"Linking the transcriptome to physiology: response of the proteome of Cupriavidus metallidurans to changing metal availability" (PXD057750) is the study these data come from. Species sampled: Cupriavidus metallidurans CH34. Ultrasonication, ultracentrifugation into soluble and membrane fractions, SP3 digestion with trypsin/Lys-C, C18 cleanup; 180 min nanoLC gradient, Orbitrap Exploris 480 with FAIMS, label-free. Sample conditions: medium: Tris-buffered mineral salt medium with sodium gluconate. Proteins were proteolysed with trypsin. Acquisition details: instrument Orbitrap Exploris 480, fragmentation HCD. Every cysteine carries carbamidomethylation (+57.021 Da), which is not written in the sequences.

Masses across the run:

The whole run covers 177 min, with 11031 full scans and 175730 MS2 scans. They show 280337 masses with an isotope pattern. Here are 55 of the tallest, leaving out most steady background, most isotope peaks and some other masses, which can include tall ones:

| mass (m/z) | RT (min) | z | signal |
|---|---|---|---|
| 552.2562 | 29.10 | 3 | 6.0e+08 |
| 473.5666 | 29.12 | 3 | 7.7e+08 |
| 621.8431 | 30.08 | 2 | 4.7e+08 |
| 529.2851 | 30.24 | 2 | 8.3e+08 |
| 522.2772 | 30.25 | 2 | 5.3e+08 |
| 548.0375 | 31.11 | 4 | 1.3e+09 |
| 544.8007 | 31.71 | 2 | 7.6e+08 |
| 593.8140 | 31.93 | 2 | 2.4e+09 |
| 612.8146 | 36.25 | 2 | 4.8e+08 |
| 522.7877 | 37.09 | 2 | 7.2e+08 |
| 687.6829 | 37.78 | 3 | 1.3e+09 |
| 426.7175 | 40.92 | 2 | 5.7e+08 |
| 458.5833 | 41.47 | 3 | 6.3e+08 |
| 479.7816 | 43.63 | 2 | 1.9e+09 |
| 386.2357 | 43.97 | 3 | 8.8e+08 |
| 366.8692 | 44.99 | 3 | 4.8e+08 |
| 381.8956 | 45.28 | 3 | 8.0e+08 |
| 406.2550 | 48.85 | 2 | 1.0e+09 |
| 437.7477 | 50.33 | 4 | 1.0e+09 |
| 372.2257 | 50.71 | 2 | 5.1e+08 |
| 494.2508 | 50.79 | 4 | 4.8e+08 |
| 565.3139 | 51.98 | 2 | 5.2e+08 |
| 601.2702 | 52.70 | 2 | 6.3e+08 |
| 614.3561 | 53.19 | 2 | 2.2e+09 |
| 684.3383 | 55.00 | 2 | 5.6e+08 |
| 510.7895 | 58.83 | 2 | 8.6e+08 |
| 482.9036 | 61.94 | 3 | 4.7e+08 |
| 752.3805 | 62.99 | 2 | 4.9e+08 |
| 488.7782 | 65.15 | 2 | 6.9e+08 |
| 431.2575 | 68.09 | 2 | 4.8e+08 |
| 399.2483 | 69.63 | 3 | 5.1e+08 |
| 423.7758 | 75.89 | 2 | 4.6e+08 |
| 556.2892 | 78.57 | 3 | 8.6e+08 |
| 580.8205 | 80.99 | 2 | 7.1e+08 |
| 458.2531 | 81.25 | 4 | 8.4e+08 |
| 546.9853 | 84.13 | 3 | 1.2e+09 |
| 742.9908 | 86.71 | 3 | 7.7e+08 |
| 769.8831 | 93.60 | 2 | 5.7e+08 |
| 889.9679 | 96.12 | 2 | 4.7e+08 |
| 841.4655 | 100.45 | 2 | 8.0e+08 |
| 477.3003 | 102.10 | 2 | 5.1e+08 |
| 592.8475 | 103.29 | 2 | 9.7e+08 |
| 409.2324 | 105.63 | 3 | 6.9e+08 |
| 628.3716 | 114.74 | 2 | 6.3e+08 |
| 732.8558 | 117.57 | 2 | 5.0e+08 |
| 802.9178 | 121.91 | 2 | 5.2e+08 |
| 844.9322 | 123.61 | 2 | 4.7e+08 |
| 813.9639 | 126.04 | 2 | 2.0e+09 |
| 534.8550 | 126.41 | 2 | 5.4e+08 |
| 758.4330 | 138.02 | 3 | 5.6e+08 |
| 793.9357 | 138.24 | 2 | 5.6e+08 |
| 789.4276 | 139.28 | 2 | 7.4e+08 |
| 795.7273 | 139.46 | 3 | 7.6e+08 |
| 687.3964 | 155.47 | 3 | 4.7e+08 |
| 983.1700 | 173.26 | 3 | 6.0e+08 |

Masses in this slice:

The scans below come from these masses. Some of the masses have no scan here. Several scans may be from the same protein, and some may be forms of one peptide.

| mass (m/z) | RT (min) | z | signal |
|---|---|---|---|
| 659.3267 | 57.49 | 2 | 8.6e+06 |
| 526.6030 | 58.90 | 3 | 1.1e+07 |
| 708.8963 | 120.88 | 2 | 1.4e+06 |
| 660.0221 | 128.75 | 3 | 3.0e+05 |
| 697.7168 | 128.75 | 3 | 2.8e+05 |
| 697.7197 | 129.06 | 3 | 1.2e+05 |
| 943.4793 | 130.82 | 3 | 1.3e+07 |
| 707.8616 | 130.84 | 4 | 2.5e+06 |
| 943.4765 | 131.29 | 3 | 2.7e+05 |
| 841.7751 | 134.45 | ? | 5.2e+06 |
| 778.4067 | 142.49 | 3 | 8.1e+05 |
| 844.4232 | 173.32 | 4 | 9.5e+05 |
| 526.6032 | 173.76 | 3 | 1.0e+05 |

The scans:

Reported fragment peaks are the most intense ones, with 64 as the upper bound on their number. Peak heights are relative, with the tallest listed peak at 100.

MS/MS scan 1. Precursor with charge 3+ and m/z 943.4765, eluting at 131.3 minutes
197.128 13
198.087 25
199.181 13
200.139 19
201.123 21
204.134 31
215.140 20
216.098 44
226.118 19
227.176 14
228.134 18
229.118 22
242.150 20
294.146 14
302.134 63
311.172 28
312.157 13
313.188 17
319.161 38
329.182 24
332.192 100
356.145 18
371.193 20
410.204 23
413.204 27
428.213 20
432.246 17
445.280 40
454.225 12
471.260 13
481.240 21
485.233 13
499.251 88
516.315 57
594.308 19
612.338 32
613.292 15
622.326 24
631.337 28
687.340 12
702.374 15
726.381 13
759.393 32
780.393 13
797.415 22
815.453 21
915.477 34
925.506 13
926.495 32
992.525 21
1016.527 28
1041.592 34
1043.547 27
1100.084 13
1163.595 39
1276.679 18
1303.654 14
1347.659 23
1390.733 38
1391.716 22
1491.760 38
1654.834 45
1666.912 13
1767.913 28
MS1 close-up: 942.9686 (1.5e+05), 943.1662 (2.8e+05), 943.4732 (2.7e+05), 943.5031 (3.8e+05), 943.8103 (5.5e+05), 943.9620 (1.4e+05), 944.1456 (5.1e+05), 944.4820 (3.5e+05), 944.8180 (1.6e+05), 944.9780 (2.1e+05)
Best candidate: QSITSSAASDIIYTNLFTGVHGNYIR [90%]
Peaks accounted for: 198.087 (b2-H2O) | 216.098 (b2) | 311.172 (b3-H2O) | 312.157 (b3-NH3) | 329.182 (b3) | 413.204 (b4-NH3) | 499.251 (b5-H2O) | 622.326 (y5) | 759.393 (y6) | 915.477 (y8) | 1016.527 (y9) | 1163.595 (y10) | 1276.679 (y11) | 1390.733 (y12) | 1491.760 (y13) | 1654.834 (y14) | 1767.913 (y15)

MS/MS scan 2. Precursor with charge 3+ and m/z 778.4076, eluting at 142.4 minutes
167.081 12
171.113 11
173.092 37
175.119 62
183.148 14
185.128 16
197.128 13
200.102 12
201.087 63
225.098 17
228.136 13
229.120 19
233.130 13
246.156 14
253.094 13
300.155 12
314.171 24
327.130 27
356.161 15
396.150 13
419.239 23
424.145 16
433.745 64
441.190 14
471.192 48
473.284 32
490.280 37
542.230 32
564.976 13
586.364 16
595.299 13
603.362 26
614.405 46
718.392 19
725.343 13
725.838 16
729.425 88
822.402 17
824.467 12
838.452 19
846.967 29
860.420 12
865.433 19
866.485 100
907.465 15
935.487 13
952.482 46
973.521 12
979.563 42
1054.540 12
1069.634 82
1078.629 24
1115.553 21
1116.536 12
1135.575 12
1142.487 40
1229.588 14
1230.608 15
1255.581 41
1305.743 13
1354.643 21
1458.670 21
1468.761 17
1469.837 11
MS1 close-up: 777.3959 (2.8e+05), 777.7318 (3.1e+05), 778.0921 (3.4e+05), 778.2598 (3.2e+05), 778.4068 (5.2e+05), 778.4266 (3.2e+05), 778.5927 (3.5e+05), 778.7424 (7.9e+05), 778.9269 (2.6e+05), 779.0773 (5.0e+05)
Best candidate: [Glu->pyro-Glu]-EMIDAVHSYGGIVLHDVINIR [70%]
Peaks accounted for: 171.113 (int(AV)) | 175.119 (y1) | 225.098 (int(HS)) | 228.136 (int(IN)) | 229.120 (int(ID)) | 253.094 (int(HD)) | 300.155 (int(IDA)) | 356.161 (b3) | 433.745 (y7++) | 471.192 (b4) | 490.280 (y8++) | 542.230 (b5) | 614.405 (y5) | 729.425 (y6) | 838.452 (y15-NH3++) | 846.967 (y15++) | 860.420 (b16++) | 866.485 (y7) | 979.563 (y8) | 1078.629 (y9) | 1142.487 (b11) | 1255.581 (b12) | 1305.743 (y12) | 1354.643 (b13)

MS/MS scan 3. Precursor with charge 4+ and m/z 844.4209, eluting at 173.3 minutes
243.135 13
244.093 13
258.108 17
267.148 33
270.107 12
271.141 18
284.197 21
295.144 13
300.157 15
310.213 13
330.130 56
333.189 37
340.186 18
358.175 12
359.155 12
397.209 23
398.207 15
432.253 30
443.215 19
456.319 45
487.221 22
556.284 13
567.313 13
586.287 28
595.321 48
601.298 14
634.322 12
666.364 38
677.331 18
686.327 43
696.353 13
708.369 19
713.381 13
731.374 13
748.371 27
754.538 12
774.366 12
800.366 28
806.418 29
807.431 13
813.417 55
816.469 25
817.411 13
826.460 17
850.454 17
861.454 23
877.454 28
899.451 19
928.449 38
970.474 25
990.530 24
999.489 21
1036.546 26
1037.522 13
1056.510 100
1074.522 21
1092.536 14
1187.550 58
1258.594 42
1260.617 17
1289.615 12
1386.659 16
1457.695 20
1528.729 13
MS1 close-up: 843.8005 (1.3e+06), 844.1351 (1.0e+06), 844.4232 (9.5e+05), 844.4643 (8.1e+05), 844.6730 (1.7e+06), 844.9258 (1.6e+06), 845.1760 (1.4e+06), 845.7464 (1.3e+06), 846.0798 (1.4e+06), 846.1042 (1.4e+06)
Best candidate: FFDGPIALSGSIATGEAVLAAQAMGADFAYVGTR [99%]
Peaks accounted for: 244.093 (int(GAD)) | 258.108 (int(GEA)) | 267.148 (a2) | 270.107 (int(DGP)) | 271.141 (int(AAQ)) | 284.197 (int(AVL)) | 295.144 (b2) | 300.157 (int(EAV)) | 333.189 (y3) | 359.155 (int(ATGE)) | 398.207 (y7-H2O++) | 432.253 (y4) | 595.321 (y5) | 666.364 (y6) | 677.331 (b6) | 748.371 (b7) | 813.417 (y7) | 861.454 (b8) | 928.449 (y8) | 999.489 (y9) | 1056.510 (y10) | 1074.522 (b11-H2O) | 1092.536 (b11) | 1187.550 (y11) | 1258.594 (y12) | 1386.659 (y13) | 1457.695 (y14) | 1528.729 (y15)

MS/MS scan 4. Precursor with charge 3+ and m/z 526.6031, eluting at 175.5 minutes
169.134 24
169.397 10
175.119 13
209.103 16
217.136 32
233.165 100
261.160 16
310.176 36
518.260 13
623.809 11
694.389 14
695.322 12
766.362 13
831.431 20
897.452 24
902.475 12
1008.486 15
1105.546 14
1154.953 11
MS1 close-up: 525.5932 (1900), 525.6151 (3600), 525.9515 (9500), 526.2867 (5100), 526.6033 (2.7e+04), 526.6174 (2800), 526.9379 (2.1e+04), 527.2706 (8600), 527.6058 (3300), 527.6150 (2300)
Best candidate: FIASQEAHAALEYK [90%]
Peaks accounted for: 209.103 (int(AH)) | 233.165 (a2) | 261.160 (b2) | 310.176 (y2) | 623.809 (y11++) | 831.431 (y7) | 902.475 (y8) | 1008.486 (b10-H2O)

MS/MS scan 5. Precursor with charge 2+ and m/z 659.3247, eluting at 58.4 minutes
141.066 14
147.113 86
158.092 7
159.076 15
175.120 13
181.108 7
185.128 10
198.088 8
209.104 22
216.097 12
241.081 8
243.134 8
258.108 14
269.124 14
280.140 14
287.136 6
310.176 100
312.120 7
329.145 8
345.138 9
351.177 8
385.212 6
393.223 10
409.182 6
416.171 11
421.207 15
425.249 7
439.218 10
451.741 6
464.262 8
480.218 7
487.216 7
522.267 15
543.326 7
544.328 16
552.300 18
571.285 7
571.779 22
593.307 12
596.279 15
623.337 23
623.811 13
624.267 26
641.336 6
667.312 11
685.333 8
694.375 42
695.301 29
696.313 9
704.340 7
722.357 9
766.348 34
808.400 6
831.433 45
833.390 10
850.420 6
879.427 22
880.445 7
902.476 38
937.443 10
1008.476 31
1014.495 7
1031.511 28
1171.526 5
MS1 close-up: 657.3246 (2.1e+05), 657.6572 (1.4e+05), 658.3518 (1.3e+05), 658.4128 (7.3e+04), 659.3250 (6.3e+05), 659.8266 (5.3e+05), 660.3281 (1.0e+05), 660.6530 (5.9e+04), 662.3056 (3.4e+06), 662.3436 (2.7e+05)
Compared with scan 4, the neutral mass is about 260.15 Da lighter. Shared peaks include that scan's y2, y7, y8 and y11++.
Best candidate: ASQEAHAALEYK [99%]
Peaks accounted for: 141.066 (b2-H2O) | 147.113 (y1) | 159.076 (b2) | 181.108 (int(AH-CO)) | 185.128 (int(AL)) | 198.088 (int(SQ-H2O)) | 209.104 (int(AH)) | 216.097 (int(SQ)) | 243.134 (int(LE)) | 258.108 (int(QE)) | 269.124 (b3-H2O) | 280.140 (int(AHA)) | 287.136 (b3) | 310.176 (y2) | 329.145 (int(QEA)) | 345.138 (int(SQE)) | 351.177 (int(AHAA)) | 393.223 (int(HAAL)) | 409.182 (int(EAHA)) | 416.171 (b4) | 421.207 (y3-H2O) | 439.218 (y3) | 451.741 (y8++) | 487.216 (b5) | 552.300 (y4) | 571.285 (y10-H2O++) | 571.779 (y10-NH3++) | 596.279 (a6) | 623.337 (y5) | 623.811 (y11++) | 624.267 (b6) | 667.312 (a7) | 694.375 (y6) | 695.301 (b7) | 766.348 (b8) | 831.433 (y7) | 879.427 (b9) | 902.476 (y8) | 1008.476 (b10) | 1014.495 (y9-NH3) | 1031.511 (y9) | 1171.526 (b11)

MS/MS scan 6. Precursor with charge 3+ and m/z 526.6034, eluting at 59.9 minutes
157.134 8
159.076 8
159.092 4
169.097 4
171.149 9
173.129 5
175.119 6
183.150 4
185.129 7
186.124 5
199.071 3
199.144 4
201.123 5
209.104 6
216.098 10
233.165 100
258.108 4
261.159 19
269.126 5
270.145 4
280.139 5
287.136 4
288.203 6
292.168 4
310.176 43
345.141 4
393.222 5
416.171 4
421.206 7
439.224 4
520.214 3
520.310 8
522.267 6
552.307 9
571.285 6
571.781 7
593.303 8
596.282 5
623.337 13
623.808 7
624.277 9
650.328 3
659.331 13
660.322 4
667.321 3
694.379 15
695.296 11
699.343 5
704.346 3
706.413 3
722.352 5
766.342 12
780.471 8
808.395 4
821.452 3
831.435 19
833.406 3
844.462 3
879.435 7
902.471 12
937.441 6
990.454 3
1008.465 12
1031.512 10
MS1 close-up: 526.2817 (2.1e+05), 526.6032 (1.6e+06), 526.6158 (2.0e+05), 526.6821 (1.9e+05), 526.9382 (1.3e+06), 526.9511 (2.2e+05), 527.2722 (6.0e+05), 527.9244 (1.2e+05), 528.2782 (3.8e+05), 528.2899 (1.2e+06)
The same precursor as scan 4, but 116 min earlier. Recurring here: that scan's b2, y2, y7, y8 and y11++.
Best candidate: FIASQEAHAALEYK [99%]
Peaks accounted for: 157.134 (int(IA-CO)) | 159.076 (int(AS)) | 185.129 (int(IA)) | 209.104 (int(AH)) | 216.098 (int(SQ)) | 233.165 (a2) | 258.108 (int(QE)) | 261.159 (b2) | 269.126 (int(ASQ-H2O)) | 280.139 (int(AHA)) | 287.136 (int(ASQ)) | 292.168 (y2-H2O) | 310.176 (y2) | 345.141 (int(SQE)) | 393.222 (int(HAAL)) | 421.206 (y3-H2O) | 439.224 (y3) | 552.307 (y4) | 571.285 (y10-H2O++) | 571.781 (y10-NH3++) | 623.337 (y5) | 623.808 (y11++) | 650.328 (y12-H2O++) | 659.331 (y12++) | 694.379 (y6) | 831.435 (y7) | 902.471 (y8) | 937.441 (b9-H2O) | 1031.512 (y9)

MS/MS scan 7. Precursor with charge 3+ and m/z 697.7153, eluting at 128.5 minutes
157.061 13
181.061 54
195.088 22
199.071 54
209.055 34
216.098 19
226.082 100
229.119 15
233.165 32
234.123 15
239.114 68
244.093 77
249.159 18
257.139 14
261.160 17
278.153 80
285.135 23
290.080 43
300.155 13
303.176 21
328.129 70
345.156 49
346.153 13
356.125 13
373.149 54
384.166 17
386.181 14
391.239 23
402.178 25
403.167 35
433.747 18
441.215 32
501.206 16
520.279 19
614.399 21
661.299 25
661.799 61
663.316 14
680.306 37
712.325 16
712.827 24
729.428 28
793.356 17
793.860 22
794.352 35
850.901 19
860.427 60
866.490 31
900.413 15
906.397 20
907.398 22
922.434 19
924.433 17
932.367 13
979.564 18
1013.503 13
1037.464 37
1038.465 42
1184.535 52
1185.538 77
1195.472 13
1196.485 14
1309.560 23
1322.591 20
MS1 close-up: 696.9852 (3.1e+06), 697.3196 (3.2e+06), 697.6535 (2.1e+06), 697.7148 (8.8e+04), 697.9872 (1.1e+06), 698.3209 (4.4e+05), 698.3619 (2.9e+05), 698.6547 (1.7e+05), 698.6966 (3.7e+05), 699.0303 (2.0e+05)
Best candidate: IDAVHSYGGIVLHDVINIR [90%]
Peaks accounted for: 229.119 (b2) | 300.155 (b3) | 433.747 (y7++) | 614.399 (y5) | 729.428 (y6) | 866.490 (y7) | 900.413 (b9) | 979.564 (y8) | 1013.503 (b10)

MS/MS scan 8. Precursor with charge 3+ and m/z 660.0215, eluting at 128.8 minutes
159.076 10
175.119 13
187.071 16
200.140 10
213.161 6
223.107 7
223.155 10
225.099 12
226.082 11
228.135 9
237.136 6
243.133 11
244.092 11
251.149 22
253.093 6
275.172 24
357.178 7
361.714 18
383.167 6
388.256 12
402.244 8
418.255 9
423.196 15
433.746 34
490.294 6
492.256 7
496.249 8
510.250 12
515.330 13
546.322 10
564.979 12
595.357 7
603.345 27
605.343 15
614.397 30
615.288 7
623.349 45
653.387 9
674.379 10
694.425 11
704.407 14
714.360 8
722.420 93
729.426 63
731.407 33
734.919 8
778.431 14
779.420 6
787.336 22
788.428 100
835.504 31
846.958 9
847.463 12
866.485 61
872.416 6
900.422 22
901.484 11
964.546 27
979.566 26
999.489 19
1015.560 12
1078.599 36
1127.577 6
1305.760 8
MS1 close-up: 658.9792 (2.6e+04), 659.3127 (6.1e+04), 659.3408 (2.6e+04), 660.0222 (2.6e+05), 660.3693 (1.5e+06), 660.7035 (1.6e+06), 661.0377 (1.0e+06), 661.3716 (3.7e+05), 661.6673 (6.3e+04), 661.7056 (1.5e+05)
Against scan 7, the neutral mass is about 113.08 Da lighter. The two peak together, so the shorter may have broken off the longer in the ion source. Shared peaks include that scan's y5, y6, y7, y7++ and y8. Shifted by that mass: scan 7's b3 to 187.071 (b2 here), b9 to 787.336 (b8 here), b10 to 900.422 (b9 here).
Best candidate: DAVHSYGGIVLHDVINIR [99%]
Peaks accounted for: 159.076 (a2) | 175.119 (y1) | 187.071 (b2) | 228.135 (int(GGI)) | 402.244 (y3) | 423.196 (b4) | 433.746 (y7++) | 515.330 (y4) | 564.979 (y15+++) | 614.397 (y5) | 653.387 (y12++) | 729.426 (y6) | 734.919 (y13++) | 778.431 (y14++) | 787.336 (b8) | 846.958 (y15++) | 847.463 (y15++ 13C) | 866.485 (y7) | 900.422 (b9) | 979.566 (y8) | 999.489 (b10) | 1305.760 (y12)

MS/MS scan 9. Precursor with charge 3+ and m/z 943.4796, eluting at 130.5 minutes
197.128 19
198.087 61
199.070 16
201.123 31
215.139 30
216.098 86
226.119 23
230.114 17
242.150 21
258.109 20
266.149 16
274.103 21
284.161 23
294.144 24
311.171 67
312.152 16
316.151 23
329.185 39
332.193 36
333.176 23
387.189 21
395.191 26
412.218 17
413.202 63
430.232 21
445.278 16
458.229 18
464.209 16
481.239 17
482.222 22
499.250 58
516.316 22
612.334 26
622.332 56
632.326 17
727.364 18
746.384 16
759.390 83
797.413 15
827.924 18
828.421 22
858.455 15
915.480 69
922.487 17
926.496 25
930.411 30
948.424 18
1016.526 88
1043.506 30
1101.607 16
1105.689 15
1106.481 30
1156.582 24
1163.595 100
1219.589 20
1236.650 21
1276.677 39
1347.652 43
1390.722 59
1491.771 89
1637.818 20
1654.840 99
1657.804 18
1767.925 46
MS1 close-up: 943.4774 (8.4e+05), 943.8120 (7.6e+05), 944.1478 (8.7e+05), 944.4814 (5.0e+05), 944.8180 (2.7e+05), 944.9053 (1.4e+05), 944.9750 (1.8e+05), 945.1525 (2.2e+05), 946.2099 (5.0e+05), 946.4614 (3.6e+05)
Same precursor as scan 1. The peaks in common include scan 1's y8, y9, y10, y11, y12, y13, y14 and y15.
Best candidate: QSITSSAASDIIYTNLFTGVHGNYIR [99%]
Peaks accounted for: 197.128 (int(IT-H2O)) | 198.087 (b2-H2O) | 199.070 (b2-NH3) | 201.123 (int(SI)) | 215.139 (int(IT)) | 216.098 (b2) | 230.114 (int(SAA)) | 274.103 (int(ASD)) | 311.171 (b3-H2O) | 312.152 (b3-NH3) | 316.151 (int(SDI)) | 329.185 (b3) | 387.189 (int(ASDI)) | 412.218 (b4-H2O) | 413.202 (b4-NH3) | 430.232 (b4) | 499.250 (b5-H2O) | 622.332 (y5) | 746.384 (y13++) | 759.390 (y6) | 827.924 (y14++) | 828.421 (y14++ 13C) | 858.455 (y7) | 915.480 (y8) | 930.411 (b10-H2O) | 948.424 (b10) | 1016.526 (y9) | 1043.506 (b11-H2O) | 1156.582 (y21++) | 1163.595 (y10) | 1276.677 (y11) | 1390.722 (y12) | 1491.771 (y13) | 1637.818 (y14-NH3) | 1654.840 (y14) | 1767.925 (y15)

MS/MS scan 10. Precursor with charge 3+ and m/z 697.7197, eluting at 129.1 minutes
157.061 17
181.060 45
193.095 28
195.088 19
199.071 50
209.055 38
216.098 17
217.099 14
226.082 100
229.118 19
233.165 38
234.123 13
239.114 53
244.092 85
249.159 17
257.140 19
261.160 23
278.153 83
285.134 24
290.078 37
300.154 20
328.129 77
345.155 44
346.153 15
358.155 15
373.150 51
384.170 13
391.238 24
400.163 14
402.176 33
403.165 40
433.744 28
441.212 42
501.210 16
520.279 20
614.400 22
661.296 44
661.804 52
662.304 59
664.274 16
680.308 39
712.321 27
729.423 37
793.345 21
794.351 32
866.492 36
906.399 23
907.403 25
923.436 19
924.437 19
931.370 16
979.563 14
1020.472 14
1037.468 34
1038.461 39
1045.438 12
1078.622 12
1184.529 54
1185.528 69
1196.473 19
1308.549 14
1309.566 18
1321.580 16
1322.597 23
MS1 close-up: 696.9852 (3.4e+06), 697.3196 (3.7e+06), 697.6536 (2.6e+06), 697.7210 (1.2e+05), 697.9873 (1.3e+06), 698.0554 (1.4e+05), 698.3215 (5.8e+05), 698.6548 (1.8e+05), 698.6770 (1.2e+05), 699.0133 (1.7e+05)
The same precursor as scan 7. The peaks in common include that scan's b2, b3, y5, y6, y7, y7++ and y8.
Best candidate: IDAVHSYGGIVLHDVINIR [90%]
Peaks accounted for: 229.118 (b2) | 300.154 (b3) | 433.744 (y7++) | 614.400 (y5) | 729.423 (y6) | 866.492 (y7) | 979.563 (y8) | 1078.622 (y9)

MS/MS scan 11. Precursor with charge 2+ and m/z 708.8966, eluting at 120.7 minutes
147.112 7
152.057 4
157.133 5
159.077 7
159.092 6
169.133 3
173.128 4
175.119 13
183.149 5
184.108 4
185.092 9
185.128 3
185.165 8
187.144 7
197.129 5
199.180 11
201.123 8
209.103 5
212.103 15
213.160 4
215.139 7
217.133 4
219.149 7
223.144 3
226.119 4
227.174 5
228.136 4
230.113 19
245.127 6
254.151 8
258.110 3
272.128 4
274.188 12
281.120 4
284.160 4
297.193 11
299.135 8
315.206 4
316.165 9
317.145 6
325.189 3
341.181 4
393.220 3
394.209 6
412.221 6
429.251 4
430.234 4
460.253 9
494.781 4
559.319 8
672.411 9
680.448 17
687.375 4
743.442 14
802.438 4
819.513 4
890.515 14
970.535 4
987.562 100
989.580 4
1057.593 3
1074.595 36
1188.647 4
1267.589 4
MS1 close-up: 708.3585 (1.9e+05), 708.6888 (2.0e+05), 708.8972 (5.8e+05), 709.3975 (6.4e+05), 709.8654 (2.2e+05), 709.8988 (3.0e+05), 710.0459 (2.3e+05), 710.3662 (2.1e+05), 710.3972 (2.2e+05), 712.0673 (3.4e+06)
Best candidate: AGTLSPFALVGEVR [99%]
Peaks accounted for: 157.133 (int(AL-CO)) | 159.077 (int(GT)) | 173.128 (int(LS-CO)) | 175.119 (y1) | 185.092 (int(SP)) | 185.128 (int(AL)) | 185.165 (int(LV-CO)) | 187.144 (int(TL-CO)) | 197.129 (int(TL-H2O)) | 201.123 (int(LS)) | 212.103 (b3-H2O) | 213.160 (int(LV)) | 215.139 (int(TL)) | 217.133 (int(PF-CO)) | 230.113 (b3) | 245.127 (int(PF)) | 274.188 (y2) | 316.165 (int(PFA)) | 325.189 (b4-H2O) | 412.221 (b5-H2O) | 429.251 (int(PFAL)) | 430.234 (b5) | 460.253 (y4) | 559.319 (y5) | 672.411 (y6) | 743.442 (y7) | 890.515 (y8) | 970.535 (y9-NH3) | 987.562 (y9) | 1074.595 (y10)

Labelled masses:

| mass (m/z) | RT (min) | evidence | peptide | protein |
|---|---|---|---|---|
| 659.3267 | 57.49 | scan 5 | ASQEAHAALEYK | nppD |
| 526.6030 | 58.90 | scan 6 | FIASQEAHAALEYK | nppD |
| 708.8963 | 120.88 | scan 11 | AGTLSPFALVGEVR | nppD |
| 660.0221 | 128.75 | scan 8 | DAVHSYGGIVLHDVINIR | nppD |
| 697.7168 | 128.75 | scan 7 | IDAVHSYGGIVLHDVINIR | nppD |
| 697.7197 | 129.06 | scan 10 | IDAVHSYGGIVLHDVINIR | nppD |
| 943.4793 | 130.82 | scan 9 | QSITSSAASDIIYTNLFTGVHGNYIR | nppD |
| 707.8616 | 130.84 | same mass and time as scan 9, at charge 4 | QSITSSAASDIIYTNLFTGVHGNYIR | nppD |
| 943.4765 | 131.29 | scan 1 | QSITSSAASDIIYTNLFTGVHGNYIR | nppD |
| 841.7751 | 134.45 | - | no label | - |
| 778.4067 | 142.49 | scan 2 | [Glu->pyro-Glu]-EMIDAVHSYGGIVLHDVINIR (uncertain) | nppD, if the peptide is right |
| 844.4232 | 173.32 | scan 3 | FFDGPIALSGSIATGEAVLAAQAMGADFAYVGTR | nppD |
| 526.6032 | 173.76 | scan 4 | FIASQEAHAALEYK | nppD |

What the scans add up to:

- Scans 1, 3, 4, 5, 6, 7, 8, 9, 10 and 11: 7 peptides of 2-nitropropane dioxygenase (nppD, Q1LRW8). These scans cover residues 121-139, 163-176 and 178-251 of its 325 residues. Scan 2 may belong here too.